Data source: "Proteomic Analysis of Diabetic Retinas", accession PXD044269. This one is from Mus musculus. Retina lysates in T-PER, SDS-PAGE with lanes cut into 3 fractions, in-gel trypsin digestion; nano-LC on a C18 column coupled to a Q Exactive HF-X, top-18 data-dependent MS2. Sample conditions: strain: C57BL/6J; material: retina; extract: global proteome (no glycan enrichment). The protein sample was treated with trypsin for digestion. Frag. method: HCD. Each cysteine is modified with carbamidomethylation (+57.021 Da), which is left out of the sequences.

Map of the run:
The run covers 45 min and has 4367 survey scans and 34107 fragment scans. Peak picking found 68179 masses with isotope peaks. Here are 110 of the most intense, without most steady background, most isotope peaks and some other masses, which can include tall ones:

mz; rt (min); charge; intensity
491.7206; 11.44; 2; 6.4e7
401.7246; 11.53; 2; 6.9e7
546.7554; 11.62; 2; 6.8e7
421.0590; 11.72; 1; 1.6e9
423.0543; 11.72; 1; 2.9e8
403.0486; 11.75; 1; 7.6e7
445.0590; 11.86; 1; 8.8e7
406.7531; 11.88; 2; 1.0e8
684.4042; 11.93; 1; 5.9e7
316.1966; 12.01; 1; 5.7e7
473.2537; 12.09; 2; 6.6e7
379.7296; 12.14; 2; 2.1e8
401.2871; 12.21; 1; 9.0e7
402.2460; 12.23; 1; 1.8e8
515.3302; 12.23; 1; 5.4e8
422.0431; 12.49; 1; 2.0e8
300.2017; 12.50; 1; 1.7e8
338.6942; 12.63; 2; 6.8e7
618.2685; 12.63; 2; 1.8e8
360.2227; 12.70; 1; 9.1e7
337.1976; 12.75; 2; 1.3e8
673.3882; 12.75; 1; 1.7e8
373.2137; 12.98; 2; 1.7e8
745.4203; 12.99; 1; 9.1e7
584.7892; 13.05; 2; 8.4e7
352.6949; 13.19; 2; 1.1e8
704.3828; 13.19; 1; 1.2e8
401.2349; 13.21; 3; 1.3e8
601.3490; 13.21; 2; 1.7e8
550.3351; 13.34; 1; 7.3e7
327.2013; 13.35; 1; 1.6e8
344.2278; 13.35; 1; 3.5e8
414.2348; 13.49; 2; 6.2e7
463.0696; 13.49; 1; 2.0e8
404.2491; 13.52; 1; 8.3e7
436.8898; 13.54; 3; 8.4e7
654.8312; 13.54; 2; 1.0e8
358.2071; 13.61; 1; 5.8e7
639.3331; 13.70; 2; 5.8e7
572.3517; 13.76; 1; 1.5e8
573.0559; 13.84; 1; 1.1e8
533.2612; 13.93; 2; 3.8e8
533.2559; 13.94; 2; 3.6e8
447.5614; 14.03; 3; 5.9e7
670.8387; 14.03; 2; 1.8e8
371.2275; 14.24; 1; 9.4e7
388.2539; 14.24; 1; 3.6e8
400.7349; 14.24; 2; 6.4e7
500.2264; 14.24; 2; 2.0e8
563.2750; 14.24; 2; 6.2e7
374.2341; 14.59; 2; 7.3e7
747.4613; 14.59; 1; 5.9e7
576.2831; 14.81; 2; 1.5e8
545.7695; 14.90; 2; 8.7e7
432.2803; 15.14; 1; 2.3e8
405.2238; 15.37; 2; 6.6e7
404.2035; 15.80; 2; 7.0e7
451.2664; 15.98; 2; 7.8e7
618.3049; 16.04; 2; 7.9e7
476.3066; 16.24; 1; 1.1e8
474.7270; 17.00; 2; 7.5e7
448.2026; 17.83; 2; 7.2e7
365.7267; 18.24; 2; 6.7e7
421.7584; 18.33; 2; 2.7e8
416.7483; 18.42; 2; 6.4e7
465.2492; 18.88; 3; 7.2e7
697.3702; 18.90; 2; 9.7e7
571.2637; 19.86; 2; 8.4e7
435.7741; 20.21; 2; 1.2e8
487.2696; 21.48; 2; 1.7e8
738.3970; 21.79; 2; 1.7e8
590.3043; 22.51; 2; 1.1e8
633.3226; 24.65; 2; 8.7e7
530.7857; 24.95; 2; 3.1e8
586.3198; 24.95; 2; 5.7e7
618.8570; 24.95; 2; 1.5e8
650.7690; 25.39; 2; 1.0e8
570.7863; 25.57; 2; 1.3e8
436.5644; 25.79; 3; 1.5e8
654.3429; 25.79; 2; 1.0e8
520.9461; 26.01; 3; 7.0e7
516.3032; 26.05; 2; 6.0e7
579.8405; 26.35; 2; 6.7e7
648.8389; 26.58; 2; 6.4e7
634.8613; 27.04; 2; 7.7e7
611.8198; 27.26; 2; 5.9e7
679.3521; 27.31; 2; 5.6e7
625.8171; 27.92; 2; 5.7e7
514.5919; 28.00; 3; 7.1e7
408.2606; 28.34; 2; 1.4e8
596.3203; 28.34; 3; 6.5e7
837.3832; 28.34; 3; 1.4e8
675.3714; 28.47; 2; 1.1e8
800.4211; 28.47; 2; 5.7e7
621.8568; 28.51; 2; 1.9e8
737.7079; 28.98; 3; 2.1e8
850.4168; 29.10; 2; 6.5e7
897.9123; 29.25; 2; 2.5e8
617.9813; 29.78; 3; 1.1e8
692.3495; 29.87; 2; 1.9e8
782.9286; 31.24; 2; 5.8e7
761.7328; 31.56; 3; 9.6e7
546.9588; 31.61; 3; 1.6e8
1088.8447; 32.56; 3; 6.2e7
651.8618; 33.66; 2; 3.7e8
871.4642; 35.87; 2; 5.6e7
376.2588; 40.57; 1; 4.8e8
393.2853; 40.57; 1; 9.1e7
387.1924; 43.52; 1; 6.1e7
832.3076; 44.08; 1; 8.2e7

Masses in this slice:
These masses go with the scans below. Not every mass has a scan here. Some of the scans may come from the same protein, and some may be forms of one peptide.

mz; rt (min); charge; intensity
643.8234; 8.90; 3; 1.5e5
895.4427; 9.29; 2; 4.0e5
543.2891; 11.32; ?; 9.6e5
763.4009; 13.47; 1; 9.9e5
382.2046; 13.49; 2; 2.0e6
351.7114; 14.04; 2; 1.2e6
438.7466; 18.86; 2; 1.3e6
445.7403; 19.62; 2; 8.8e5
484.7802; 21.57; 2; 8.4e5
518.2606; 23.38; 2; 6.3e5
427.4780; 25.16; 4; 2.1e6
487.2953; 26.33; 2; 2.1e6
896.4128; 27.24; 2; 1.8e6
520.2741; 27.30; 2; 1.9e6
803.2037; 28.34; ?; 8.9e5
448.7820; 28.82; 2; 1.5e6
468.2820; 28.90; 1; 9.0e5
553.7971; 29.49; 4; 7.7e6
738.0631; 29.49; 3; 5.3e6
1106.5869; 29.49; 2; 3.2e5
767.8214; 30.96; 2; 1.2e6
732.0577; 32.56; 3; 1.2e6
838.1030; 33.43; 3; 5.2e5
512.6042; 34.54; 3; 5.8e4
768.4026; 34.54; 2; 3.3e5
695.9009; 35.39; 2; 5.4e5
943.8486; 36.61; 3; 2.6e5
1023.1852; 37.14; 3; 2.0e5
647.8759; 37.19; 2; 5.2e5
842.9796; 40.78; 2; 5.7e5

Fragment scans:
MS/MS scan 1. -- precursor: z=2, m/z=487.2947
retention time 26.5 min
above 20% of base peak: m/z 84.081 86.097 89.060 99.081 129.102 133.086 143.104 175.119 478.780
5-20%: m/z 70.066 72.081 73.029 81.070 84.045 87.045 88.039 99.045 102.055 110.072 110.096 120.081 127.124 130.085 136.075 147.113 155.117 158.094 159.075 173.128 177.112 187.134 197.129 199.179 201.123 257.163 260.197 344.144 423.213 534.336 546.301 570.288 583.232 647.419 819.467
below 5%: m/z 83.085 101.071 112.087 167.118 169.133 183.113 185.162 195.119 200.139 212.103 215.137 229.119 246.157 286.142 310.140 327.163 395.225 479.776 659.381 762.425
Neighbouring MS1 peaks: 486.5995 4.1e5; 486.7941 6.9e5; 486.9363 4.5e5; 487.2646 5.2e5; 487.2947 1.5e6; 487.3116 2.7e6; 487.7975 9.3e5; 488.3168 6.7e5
What each peak is: 175.119 -> y1 +R, 534.336 -> y4 +FLV, 647.419 -> y5 +I, 819.467 -> y7 +GD, 155.117 -> b1 +(+26)-K, 327.163 -> b3 +GD, 158.094 -> y1-17, 310.140 -> b3-17, 570.288 -> b5-17, 127.124 -> a1, 478.780 -> precursor-17^2, 72.081 -> immonium V, 84.081 -> immonium K-17, 86.097 -> immonium L/I, 88.039 -> immonium D, 112.087 -> immonium R-17, 120.081 -> immonium F
Suggested sequence: (+26)-KGDIFLVR, very weak

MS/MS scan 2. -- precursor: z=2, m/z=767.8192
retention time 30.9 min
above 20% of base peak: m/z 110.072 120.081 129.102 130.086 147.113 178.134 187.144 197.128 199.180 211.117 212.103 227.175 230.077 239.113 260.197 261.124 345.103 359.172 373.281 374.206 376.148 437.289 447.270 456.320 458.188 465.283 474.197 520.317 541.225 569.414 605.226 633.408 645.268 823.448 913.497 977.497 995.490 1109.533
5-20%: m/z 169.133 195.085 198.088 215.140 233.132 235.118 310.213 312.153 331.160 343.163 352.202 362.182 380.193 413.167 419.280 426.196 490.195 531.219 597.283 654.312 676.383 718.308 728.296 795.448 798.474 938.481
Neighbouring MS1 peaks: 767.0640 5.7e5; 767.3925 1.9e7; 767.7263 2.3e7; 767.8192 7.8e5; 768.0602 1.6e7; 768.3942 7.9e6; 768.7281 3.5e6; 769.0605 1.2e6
What each peak is: nothing assigned
Suggested sequence: not identified
Some peaks fit a peptide that may have been co-isolated: IITHPNFNGNTLDNDIM(ox)LIK, 3+, precursor 767.06. Ions: 147.113 -> y1, 227.175 -> b2, 260.197 -> y2, 373.281 -> y3, 465.283 -> b4, 520.317 -> y4, 676.383 -> b6, 823.448 -> b7, 977.497 -> y8

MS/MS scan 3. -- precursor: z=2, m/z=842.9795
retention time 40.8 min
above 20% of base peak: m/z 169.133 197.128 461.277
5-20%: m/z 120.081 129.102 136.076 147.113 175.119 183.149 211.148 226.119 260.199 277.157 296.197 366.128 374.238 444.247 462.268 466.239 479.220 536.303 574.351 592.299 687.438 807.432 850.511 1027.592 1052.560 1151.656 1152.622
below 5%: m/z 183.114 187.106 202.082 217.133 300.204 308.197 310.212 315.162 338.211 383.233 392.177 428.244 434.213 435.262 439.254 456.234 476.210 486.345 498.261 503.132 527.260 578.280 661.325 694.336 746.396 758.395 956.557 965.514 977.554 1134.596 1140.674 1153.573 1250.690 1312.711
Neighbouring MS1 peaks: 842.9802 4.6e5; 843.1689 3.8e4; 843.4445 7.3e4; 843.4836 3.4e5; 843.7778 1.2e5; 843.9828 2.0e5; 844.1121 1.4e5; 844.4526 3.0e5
What each peak is: 147.113 -> y1 +K, 260.199 -> y2 +L, 374.238 -> y3 +N, 461.277 -> y4 +S, 574.351 -> y5 +L, 687.438 -> y6 +L, 850.511 -> y7 +Y, 965.514 -> y8 +D, 1052.560 -> y9 +S, 1250.690 -> y11 +VV, 338.211 -> b3 +(pyro)-QLI, 435.262 -> b4 +P, 129.102 -> y1-18, 444.247 -> y4-17, 1134.596 -> y10-17, 197.128 -> a2, 310.212 -> a3, 296.197 -> internal-PVV, 366.128 -> internal-SDY, 136.076 -> immonium Y
Suggested sequence: (pyro)-QLIPVVSDYLLSNLK, very strong

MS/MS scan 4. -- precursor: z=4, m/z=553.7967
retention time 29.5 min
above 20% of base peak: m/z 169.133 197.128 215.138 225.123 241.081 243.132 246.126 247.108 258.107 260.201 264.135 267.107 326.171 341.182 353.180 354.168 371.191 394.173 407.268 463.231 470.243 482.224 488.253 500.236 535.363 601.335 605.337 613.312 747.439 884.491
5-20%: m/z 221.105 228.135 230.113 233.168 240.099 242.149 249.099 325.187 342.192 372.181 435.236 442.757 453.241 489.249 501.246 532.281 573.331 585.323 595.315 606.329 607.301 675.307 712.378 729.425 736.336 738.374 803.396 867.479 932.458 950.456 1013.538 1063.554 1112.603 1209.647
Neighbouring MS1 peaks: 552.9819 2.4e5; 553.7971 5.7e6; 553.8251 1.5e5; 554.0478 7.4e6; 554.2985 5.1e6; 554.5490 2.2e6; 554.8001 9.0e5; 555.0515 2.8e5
What each peak is: 260.201 -> y2 +LK, 407.268 -> y3 +F, 535.363 -> y4 +K, 747.439 -> y6 +PD, 884.491 -> y7 +H, 442.757 -> y7^2, 1013.538 -> y8 +E, 1112.603 -> y9 +V, 1209.647 -> y10 +P, 605.337 -> y10^2, 243.132 -> b2 +EL, 371.191 -> b3 +Q, 500.236 -> b4 +E, 613.312 -> b5 +L, 712.378 -> b6 +V, 729.425 -> y6-18, 867.479 -> y7-17, 225.123 -> b2-18, 353.180 -> b3-18, 354.168 -> b3-17, 482.224 -> b4-18, 595.315 -> b5-18, 215.138 -> a2, 585.323 -> a5, 169.133 -> internal-PV-28, 197.128 -> internal-PV, 228.135 -> internal-VQ, 230.113 -> internal-QE-28, 240.099 -> internal-QE-18, 242.149 -> internal-LQ, 249.099 -> internal-EH-18, 258.107 -> internal-QE, 267.107 -> internal-EH, 326.171 -> internal-PVE, 341.182 -> internal-PDK, 463.231 -> internal-PVEH, 488.253 -> internal-VQYP, 601.335 -> internal-PDKFL, 675.307 -> internal-PVEHPD
Suggested sequence: ELQELVQYPVEHPDKFLK, very strong

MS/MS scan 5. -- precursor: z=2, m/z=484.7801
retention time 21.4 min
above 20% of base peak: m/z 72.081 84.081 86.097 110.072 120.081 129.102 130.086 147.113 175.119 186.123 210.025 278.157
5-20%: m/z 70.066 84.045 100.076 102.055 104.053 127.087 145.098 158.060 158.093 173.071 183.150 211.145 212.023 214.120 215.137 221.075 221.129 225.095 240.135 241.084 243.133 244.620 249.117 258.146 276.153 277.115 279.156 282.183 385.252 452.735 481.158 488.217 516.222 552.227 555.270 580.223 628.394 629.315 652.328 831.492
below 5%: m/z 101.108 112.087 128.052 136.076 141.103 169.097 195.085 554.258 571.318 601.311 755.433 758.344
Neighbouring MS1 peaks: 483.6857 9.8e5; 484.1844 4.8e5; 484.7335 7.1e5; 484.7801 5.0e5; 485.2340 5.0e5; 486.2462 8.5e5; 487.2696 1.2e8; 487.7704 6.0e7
What each peak is: 175.119 -> y1 +R, 385.252 -> y3 +PL, 571.318 -> y5 +GE, 755.433 -> y7 +AL, 214.120 -> b2 +NV, 158.093 -> y1-17, 186.123 -> a2, 70.066 -> immonium P, 72.081 -> immonium V, 84.045 -> immonium E-18, 86.097 -> immonium L/I, 102.055 -> immonium E, 112.087 -> immonium R-17
Suggested sequence: NVALGEPLR, strong

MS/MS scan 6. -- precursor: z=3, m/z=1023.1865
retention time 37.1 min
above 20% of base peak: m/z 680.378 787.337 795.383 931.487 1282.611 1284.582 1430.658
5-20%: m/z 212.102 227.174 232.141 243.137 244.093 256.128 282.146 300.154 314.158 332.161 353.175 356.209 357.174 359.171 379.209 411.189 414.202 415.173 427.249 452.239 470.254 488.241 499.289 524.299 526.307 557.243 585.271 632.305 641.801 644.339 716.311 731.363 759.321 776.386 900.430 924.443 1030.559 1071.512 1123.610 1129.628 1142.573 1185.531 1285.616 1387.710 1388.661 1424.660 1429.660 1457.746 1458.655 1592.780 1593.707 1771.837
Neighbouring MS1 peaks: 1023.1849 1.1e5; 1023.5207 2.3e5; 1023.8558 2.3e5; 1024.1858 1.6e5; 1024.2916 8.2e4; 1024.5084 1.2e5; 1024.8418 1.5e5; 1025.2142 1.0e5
What each peak is: 232.141 -> y2 +GR, 379.209 -> y3 +F, 680.378 -> y6 +STL, 924.443 -> y8 +ED, 1071.512 -> y9 +F, 1185.531 -> y10 +N, 1282.611 -> y11 +P, 641.801 -> y11^2, 1429.660 -> y12 +F, 227.174 -> b2 +IL, 427.249 -> b4 +EA, 256.128 -> internal-APS, 282.146 -> internal-PSP, 300.154 -> internal-EAV, 332.161 -> internal-PAY, 357.174 -> internal-LQD, 359.171 -> internal-FPN, 1430.658 -> y12+i
Suggested sequence: ILEAVGLQDIAPSPAYFPNFEDSTLFGR, strong

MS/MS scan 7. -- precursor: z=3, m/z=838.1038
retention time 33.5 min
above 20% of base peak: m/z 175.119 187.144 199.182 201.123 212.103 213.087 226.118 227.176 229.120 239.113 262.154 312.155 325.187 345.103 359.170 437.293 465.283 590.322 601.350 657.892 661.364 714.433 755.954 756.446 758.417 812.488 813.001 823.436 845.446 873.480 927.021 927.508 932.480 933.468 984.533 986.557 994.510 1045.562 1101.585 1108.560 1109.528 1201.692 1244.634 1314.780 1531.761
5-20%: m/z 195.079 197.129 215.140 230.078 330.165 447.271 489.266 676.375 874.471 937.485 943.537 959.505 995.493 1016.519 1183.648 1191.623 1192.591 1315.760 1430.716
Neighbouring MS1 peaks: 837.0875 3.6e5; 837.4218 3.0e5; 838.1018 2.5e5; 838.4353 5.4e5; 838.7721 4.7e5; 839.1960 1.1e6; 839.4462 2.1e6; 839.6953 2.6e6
What each peak is: 175.119 -> y1 +R, 873.480 -> y8, 986.557 -> y9 +I, 1101.585 -> y10 +D, 1244.634 -> y11 +E(me), 1430.716 -> y12 +W, 1531.761 -> y13 +T, 330.165 -> b3 +ETV, 213.087 -> b2-18, 312.155 -> b3-18
Suggested sequence: ETVVEVPQVTWE(me)DIGGLEDVKR, weak

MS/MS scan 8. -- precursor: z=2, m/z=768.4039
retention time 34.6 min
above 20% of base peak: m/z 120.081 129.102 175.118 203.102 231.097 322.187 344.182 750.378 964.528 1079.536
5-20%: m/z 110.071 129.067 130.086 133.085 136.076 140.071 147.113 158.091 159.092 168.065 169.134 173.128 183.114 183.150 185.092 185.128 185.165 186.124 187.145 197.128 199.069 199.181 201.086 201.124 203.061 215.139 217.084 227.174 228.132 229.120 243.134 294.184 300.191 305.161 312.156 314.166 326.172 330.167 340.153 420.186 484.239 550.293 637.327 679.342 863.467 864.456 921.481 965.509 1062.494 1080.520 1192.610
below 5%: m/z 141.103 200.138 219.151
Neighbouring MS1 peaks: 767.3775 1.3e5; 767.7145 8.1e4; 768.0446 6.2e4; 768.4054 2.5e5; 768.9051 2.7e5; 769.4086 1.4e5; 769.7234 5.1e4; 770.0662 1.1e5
What each peak is: 175.118 -> y1 +R, 322.187 -> y2 +F, 550.293 -> y4 +ID, 679.342 -> y5 +E, 750.378 -> y6 +A, 863.467 -> y7 +L, 1079.536 -> y9 +DT, 1192.610 -> y10 +L, 231.097 -> b2 +TE, 344.182 -> b3 +L, 158.091 -> y1-17, 305.161 -> y2-17, 420.186 -> y3-17, 1062.494 -> y9-17, 326.172 -> b3-18, 203.102 -> a2, 185.128 -> internal-LA, 187.145 -> internal-TL-28, 197.128 -> internal-TL-18, 199.181 -> internal-LL-28, 201.086 -> internal-AE, 201.124 -> internal-LD-28, 215.139 -> internal-TL, 227.174 -> internal-LL, 229.120 -> internal-LD, 243.134 -> internal-EL, 312.156 -> internal-LDT-18, 330.167 -> internal-LDT, 120.081 -> immonium F
Suggested sequence: TELLDTLAEIDFR, very strong

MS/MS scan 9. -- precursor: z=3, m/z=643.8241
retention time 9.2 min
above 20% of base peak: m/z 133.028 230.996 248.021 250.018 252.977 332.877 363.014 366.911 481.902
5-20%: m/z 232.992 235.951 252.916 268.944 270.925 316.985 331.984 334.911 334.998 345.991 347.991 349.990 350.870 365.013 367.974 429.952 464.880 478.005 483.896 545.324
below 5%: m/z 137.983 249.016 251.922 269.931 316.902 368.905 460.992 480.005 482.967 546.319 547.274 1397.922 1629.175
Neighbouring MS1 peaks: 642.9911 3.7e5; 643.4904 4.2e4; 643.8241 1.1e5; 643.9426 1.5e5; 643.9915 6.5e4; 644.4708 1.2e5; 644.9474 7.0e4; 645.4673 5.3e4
What each peak is: nothing assigned
Suggested sequence: no peptide assigned

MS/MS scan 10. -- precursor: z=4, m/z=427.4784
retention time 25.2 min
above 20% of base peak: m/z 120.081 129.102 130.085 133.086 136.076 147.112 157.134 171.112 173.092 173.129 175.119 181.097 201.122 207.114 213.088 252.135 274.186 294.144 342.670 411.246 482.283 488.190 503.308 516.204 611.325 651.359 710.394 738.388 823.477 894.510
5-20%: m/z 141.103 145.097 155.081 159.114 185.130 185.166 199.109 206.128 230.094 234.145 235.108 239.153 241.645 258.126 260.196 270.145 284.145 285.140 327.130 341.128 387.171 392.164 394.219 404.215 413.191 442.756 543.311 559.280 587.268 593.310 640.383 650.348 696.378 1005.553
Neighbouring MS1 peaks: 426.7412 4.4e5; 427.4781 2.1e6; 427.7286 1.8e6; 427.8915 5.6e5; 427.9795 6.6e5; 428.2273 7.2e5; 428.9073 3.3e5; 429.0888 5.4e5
What each peak is: 175.119 -> y1 +R, 274.186 -> y2 +V, 411.246 -> y3 +H, 206.128 -> y3^2, 482.283 -> y4 +A, 241.645 -> y4^2, 611.325 -> y5 +E, 710.394 -> y6 +V, 823.477 -> y7 +L, 894.510 -> y8 +A, 387.171 -> b3 +M(ox)KE(-h2o), 394.219 -> y3-17, 593.310 -> y5-18, 258.126 -> b2-18, 252.135 -> internal-PTA-18, 270.145 -> internal-PTA
Suggested sequence: M(ox)KE(-h2o)EVPTALVEAHVR, weak / M(ox)KEE(-h2o)VPTALVEAHVR, very weak / M(ox)KEEVPT(-h2o)ALVEAHVR, very weak

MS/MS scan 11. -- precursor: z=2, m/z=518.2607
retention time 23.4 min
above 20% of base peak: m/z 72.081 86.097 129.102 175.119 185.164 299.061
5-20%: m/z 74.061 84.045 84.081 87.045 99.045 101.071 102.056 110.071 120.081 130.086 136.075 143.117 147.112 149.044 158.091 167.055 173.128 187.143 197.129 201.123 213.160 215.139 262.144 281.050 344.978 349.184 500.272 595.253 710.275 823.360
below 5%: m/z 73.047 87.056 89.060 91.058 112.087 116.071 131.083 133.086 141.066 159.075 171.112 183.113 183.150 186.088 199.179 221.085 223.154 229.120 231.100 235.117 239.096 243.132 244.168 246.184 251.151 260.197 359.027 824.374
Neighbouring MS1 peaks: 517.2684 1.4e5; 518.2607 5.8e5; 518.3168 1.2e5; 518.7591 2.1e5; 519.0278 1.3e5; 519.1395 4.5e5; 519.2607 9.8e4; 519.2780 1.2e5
What each peak is: 175.119 -> y1 +R, 349.184 -> y3 +SS, 595.253 -> y5 +MD, 710.275 -> y6 +D, 823.360 -> y7 +L, 213.160 -> b2 +LV, 158.091 -> y1-17, 185.164 -> a2, 72.081 -> immonium V, 86.097 -> immonium L/I, 112.087 -> immonium R-17
Suggested sequence: LVLDMDSSR, very strong

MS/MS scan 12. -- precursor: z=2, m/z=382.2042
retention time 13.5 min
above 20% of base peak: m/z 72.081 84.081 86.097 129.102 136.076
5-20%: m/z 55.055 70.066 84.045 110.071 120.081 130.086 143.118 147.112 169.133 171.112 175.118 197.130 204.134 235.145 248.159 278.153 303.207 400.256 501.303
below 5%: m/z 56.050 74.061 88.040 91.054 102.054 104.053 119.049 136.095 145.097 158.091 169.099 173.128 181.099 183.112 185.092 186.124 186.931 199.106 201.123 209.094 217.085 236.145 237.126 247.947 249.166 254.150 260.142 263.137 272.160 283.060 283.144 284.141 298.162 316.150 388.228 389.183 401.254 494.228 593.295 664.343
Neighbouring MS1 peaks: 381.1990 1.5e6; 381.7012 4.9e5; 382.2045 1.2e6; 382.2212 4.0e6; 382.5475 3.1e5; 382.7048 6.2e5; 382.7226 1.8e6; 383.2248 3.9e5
What each peak is: 147.112 -> y1 +K, 278.153 -> y2 +M, 494.228 -> y4 +SE, 593.295 -> y5 +V, 171.112 -> b2 +VA, 129.102 -> y1-18, 130.086 -> y1-17, 260.142 -> y2-18, 389.183 -> y3-18, 143.118 -> a2, 316.150 -> internal-VSE, 72.081 -> immonium V, 84.045 -> immonium E-18, 84.081 -> immonium K-17, 102.054 -> immonium E, 104.053 -> immonium M
Suggested sequence: VAVSEMK, strong

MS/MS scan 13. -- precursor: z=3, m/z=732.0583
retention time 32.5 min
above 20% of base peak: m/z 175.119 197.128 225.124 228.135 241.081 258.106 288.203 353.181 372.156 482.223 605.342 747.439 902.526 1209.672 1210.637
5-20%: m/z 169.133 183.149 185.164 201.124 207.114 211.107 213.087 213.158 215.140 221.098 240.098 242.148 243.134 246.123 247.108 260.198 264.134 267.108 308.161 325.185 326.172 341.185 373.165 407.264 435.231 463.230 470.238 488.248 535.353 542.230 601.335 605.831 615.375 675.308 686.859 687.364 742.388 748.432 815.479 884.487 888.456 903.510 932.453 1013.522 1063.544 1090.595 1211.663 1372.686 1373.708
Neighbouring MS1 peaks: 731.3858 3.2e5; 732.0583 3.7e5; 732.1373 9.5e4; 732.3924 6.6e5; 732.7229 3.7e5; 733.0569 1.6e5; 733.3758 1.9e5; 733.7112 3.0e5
Against scan 4, the neutral mass is about 18.00 Da lighter. Shared peaks include that scan's y2, y3, y4, y6, y7, y8, y10 and y10^2. Shifted by that mass: that scan's b2 to 225.124, b3 to 353.181, b4 to 482.223.
What each peak is: 260.198 -> y2 +LK, 407.264 -> y3 +F, 535.353 -> y4 +K, 747.439 -> y6 +PD, 884.487 -> y7 +H, 1013.522 -> y8 +E, 1209.672 -> y10 +PV, 605.342 -> y10^2, 686.859 -> y11^2 +Y, 225.124 -> b2 +(pyro)-EL, 353.181 -> b3 +Q, 482.223 -> b4 +E, 742.388 -> y12-17^2, 207.114 -> b2-18, 197.128 -> a2, 325.185 -> a3, 308.161 -> internal-PVE-18, 326.172 -> internal-PVE, 463.230 -> internal-PVEH, 488.248 -> internal-VQYP, 601.335 -> internal-PDKFL, 675.308 -> internal-PVEHPD, 687.364 -> y11^2+i
Suggested sequence: (pyro)-ELQELVQYPVEHPDKFLK, moderate

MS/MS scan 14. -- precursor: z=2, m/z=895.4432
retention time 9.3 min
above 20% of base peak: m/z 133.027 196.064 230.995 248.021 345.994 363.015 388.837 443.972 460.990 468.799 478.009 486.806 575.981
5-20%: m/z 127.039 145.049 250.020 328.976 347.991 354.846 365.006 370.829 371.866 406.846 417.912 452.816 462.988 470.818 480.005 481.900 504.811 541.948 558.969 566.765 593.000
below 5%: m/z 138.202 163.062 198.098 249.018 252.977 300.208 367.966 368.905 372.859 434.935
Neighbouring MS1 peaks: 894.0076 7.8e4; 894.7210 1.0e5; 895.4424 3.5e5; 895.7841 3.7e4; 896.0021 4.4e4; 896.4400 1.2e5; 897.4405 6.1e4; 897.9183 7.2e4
What each peak is: nothing assigned
Suggested sequence: no reliable match

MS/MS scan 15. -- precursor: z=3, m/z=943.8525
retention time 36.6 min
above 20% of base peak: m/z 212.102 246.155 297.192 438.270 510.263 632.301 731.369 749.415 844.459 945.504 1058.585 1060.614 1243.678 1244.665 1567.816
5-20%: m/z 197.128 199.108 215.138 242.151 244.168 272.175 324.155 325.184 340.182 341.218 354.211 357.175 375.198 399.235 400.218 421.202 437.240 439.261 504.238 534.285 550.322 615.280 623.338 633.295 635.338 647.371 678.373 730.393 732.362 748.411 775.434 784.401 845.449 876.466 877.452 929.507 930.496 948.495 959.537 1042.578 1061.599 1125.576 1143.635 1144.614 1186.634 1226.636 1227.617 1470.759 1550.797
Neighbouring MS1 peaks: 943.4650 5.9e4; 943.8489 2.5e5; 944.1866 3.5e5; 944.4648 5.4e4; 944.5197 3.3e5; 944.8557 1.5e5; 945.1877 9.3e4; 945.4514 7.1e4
What each peak is: 246.155 -> y2 +AR, 375.198 -> y3 +E, 504.238 -> y4 +E, 632.301 -> y5 +Q, 731.369 -> y6 +V, 844.459 -> y7 +L, 945.504 -> y8 +T, 1058.585 -> y9 +L, 1186.634 -> y10 +Q, 1243.678 -> y11 +G, 1567.816 -> y15, 199.108 -> b2 +TP, 635.338 -> b6, 748.411 -> b7 +L, 876.466 -> b8 +Q, 1060.614 -> b10 +AL, 615.280 -> y5-17, 1226.636 -> y11-17, 1550.797 -> y15-17, 775.434 -> y15-18^2, 929.507 -> b9-18, 930.496 -> b9-17, 1042.578 -> b10-18, 1143.635 -> b11-18, 1144.614 -> b11-17, 1244.665 -> b12-18, 197.128 -> internal-LT-18, 212.102 -> internal-PGG, 215.138 -> internal-LT, 242.151 -> internal-LQ, 324.155 -> internal-PPE, 325.184 -> internal-PGGL, 341.218 -> internal-LVQ, 357.175 -> internal-VQE, 400.218 -> internal-GQLT, 437.240 -> internal-PPEL, 510.263 -> internal-PGGLGQ, 550.322 -> internal-PPELL
Suggested sequence: TPPPELLQALTTPGGLGQLTLVQEEAR, very strong

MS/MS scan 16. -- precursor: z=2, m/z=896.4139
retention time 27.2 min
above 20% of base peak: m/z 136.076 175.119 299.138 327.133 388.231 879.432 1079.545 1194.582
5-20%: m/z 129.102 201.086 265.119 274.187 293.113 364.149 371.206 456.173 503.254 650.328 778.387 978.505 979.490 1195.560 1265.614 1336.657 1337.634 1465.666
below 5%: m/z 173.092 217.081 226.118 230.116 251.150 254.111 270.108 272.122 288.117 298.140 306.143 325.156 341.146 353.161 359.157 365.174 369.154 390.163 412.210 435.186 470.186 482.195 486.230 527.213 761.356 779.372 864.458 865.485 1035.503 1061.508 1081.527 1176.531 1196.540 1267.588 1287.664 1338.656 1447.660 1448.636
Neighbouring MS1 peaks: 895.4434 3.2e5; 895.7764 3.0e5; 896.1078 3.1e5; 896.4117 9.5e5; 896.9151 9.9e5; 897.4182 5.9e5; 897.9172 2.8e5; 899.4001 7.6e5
What each peak is: 175.119 -> y1 +R, 274.187 -> y2 +V, 388.231 -> y3 +N, 503.254 -> y4 +D, 650.328 -> y5 +F, 778.387 -> y6 +Q, 879.432 -> y7 +T, 978.505 -> y8 +V, 1079.545 -> y9 +T, 1194.582 -> y10 +D, 1265.614 -> y11 +A, 1336.657 -> y12 +A, 1465.666 -> y13 +E, 327.133 -> b2 +YY, 456.173 -> b3 +E, 527.213 -> b4 +A, 371.206 -> y3-17, 486.230 -> y4-17, 761.356 -> y6-17, 1447.660 -> y13-18, 299.138 -> a2, 173.092 -> internal-EA-28, 201.086 -> internal-EA, 217.081 -> internal-DT, 254.111 -> internal-EAA-18, 265.119 -> internal-YE-28, 270.108 -> internal-ADT-18, 272.122 -> internal-EAA, 288.117 -> internal-ADT, 293.113 -> internal-YE, 359.157 -> internal-AADT, 364.149 -> internal-YEA, 435.186 -> internal-YEAA, 136.076 -> immonium Y
Suggested sequence: YYEAADTVTQFDNVR, very strong

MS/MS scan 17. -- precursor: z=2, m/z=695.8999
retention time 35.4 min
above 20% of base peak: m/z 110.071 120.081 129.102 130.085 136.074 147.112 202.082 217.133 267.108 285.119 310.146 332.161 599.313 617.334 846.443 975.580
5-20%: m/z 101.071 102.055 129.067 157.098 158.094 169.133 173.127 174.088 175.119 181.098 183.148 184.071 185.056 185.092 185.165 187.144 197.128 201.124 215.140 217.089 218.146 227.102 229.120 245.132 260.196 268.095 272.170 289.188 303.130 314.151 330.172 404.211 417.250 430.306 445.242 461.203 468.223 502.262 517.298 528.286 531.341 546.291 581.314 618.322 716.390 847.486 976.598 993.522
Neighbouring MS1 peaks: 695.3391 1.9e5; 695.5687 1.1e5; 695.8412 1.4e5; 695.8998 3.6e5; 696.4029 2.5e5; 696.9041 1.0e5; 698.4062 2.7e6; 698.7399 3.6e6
What each peak is: 147.112 -> y1 +K, 260.196 -> y2 +L, 430.306 -> y4 +AV, 531.341 -> y5 +T, 975.580 -> y9, 202.082 -> b2 +NS, 303.130 -> b3 +T, 129.102 -> y1-18, 130.085 -> y1-17, 184.071 -> b2-18, 185.056 -> b2-17, 285.119 -> b3-18, 174.088 -> a2, 314.151 -> internal-PSF-18, 332.161 -> internal-PSF, 445.242 -> internal-LPSF, 546.291 -> internal-PSFLT, 120.081 -> immonium F
Suggested sequence: NSTLPSFLTAVLK, very strong

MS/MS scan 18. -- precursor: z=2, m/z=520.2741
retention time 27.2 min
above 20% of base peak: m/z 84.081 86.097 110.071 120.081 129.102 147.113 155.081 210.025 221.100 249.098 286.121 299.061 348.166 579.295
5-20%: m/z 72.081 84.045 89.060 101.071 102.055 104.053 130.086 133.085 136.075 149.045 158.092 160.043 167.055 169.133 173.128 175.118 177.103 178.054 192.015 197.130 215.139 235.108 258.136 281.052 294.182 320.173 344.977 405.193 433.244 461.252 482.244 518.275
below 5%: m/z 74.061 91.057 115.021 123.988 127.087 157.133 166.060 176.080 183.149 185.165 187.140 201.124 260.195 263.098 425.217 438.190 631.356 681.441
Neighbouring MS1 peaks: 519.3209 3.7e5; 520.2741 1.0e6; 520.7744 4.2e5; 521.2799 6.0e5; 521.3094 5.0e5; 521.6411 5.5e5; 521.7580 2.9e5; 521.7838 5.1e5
What each peak is: 147.113 -> y1 +K, 294.182 -> y2 +F, 425.217 -> y3 +M, 482.244 -> y4 +G, 579.295 -> y5 +P, 249.098 -> b2 +(pyro)-QH, 348.166 -> b3 +V, 461.252 -> b4 +I, 129.102 -> y1-18, 130.086 -> y1-17, 84.045 -> a1, 221.100 -> a2, 320.173 -> a3, 127.087 -> internal-PG-28, 155.081 -> internal-PG, 286.121 -> internal-PGM, 72.081 -> immonium V, 84.081 -> immonium K-17, 86.097 -> immonium L/I, 101.071 -> immonium Q, 104.053 -> immonium M, 110.071 -> immonium H, 120.081 -> immonium F
Suggested sequence: (pyro)-QHVIPGMFK, very strong

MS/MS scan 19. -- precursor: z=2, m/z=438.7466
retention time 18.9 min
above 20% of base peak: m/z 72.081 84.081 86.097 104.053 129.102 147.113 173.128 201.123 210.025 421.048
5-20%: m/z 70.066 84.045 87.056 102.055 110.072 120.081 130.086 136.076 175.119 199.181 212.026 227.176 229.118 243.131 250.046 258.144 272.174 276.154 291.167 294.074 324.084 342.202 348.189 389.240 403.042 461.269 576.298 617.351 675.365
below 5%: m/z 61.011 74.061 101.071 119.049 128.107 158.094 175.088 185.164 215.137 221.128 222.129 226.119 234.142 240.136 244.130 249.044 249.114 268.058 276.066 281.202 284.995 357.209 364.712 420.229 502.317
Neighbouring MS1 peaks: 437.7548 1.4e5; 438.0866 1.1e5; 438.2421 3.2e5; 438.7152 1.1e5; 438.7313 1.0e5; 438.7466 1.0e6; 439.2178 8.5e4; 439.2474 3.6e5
What each peak is: 147.113 -> y1 +K, 502.317 -> y4 +ELL, 617.351 -> y5 +D, 129.102 -> y1-18, 130.086 -> y1-17, 84.045 -> immonium E-18, 84.081 -> immonium K-17, 86.097 -> immonium L/I, 102.055 -> immonium E, 104.053 -> immonium M
Suggested sequence: KMDELLK, very weak / KMDEILK, very weak / LSEVVGSGK selected as M+1, very weak

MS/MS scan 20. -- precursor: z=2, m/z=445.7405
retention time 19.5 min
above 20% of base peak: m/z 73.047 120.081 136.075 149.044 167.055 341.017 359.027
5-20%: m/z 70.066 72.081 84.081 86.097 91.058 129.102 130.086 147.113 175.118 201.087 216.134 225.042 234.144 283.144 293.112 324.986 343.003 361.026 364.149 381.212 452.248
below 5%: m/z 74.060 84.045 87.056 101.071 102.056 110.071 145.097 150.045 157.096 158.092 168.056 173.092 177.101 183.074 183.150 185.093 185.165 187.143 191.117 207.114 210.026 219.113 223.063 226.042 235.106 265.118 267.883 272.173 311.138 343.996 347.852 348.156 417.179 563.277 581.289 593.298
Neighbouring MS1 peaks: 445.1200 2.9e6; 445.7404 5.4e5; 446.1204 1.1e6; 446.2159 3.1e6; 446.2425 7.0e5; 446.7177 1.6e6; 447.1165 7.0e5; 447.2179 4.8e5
What each peak is: nothing assigned
Suggested sequence: not identified

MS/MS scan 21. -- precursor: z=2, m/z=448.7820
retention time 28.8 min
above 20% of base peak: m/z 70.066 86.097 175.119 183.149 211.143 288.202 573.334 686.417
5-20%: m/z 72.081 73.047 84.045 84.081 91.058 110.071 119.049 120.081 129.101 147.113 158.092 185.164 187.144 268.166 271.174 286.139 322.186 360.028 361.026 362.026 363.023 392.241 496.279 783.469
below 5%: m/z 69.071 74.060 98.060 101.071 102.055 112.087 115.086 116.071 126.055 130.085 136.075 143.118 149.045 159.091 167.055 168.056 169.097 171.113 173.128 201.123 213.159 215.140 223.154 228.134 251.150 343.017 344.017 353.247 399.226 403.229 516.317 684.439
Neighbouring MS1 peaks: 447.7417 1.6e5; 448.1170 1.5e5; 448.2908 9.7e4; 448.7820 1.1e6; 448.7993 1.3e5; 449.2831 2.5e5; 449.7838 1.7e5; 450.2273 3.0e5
What each peak is: 175.119 -> y1 +R, 288.202 -> y2 +L, 403.229 -> y3 +D, 516.317 -> y4 +L, 573.334 -> y5 +G, 686.417 -> y6 +L, 783.469 -> y7 +P, 392.241 -> y7^2, 211.143 -> b2 +IP, 158.092 -> y1-17, 271.174 -> y2-17, 183.149 -> a2, 143.118 -> internal-LG-28, 171.113 -> internal-LG, 268.166 -> internal-PLG, 286.139 -> internal-GLD, 399.226 -> internal-LGLD, 70.066 -> immonium P, 86.097 -> immonium L/I, 112.087 -> immonium R-17
Suggested sequence: IPLGLDLR, very strong

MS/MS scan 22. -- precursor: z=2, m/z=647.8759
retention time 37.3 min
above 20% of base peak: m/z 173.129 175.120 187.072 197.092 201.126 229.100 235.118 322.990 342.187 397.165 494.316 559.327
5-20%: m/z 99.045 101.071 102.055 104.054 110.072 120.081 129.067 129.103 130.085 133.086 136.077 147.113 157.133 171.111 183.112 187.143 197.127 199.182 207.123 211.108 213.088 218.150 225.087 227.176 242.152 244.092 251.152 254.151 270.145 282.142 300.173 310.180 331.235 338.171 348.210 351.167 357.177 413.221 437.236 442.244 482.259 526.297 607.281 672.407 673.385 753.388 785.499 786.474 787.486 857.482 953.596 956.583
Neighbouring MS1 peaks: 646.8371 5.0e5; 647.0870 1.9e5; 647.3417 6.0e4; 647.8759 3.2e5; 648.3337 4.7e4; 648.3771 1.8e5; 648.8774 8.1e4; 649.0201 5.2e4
What each peak is: 147.113 -> y1 +K, 218.150 -> y2 +A, 331.235 -> y3 +L, 559.327 -> y5 +PM, 672.407 -> y6 +L, 785.499 -> y7 +I, 211.108 -> b2 +(pyro)-QV, 282.142 -> b3 +A, 397.165 -> b4 +D, 129.103 -> y1-18, 130.085 -> y1-17, 201.126 -> y2-17, 183.112 -> a2, 254.151 -> a3, 342.187 -> internal-LPM, 413.221 -> internal-PMLA, 101.071 -> immonium Q, 104.054 -> immonium M
Suggested sequence: (pyro)-QVADIILPMLAK, very strong

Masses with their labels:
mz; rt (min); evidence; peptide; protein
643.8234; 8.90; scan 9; unassigned; -
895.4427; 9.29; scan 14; unassigned; -
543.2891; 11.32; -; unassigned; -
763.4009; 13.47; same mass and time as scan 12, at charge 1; VAVSEMK; Aco1
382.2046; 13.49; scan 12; VAVSEMK; Aco1
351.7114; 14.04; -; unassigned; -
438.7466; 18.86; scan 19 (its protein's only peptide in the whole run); KMDELLK (only a guess); Oit3, if the peptide is right (rests on one peptide)
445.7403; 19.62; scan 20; unassigned; -
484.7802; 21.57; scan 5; NVALGEPLR; Ipo4
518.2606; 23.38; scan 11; LVLDMDSSR; Arhgap44
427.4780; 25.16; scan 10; M(ox)KE(-h2o)EVPTALVEAHVR (only a guess); Smarcc2, if the peptide is right
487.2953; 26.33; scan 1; (+26)-KGDIFLVR (only a guess); Vcp, if the peptide is right
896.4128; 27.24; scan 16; YYEAADTVTQFDNVR; Smarcc2
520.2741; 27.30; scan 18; (pyro)-QHVIPGMFK; Aco1
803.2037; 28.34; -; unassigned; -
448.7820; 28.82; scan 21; IPLGLDLR; Sugp2
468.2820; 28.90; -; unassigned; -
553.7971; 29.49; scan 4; ELQELVQYPVEHPDKFLK; Vcp
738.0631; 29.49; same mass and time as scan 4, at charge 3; ELQELVQYPVEHPDKFLK; Vcp
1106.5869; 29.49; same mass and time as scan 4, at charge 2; ELQELVQYPVEHPDKFLK; Vcp
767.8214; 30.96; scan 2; unassigned; -
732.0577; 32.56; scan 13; (pyro)-ELQELVQYPVEHPDKFLK (uncertain); Vcp, if the peptide is right
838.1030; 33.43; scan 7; ETVVEVPQVTWE(me)DIGGLEDVKR (only a guess); Vcp, if the peptide is right
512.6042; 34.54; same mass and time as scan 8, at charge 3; TELLDTLAEIDFR; Htt
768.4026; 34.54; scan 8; TELLDTLAEIDFR; Htt
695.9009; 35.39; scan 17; NSTLPSFLTAVLK; Htt
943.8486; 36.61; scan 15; TPPPELLQALTTPGGLGQLTLVQEEAR; Htt
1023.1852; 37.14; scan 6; ILEAVGLQDIAPSPAYFPNFEDSTLFGR; Sugp2
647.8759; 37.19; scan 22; (pyro)-QVADIILPMLAK; Htt
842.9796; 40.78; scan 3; (pyro)-QLIPVVSDYLLSNLK; Htt

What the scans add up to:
- Scans 3, 8, 15, 17 and 22: 5 peptides of Huntingtin (Htt, P42859). These scans cover residues 365-391, 846-858, 1589-1600, 2358-2370 and 2778-2792 of its 3119 residues.
- Scans 6 and 21: 2 peptides of SURP and G-patch domain-containing protein 2 (Sugp2, Q8CH09). These scans cover residues 288-295 and 488-515 of its 1067 residues.
- Scans 12 and 18: 2 peptides of Cytoplasmic aconitate hydratase (Aco1, P28271). These scans cover residues 380-386 and 602-610 of its 889 residues.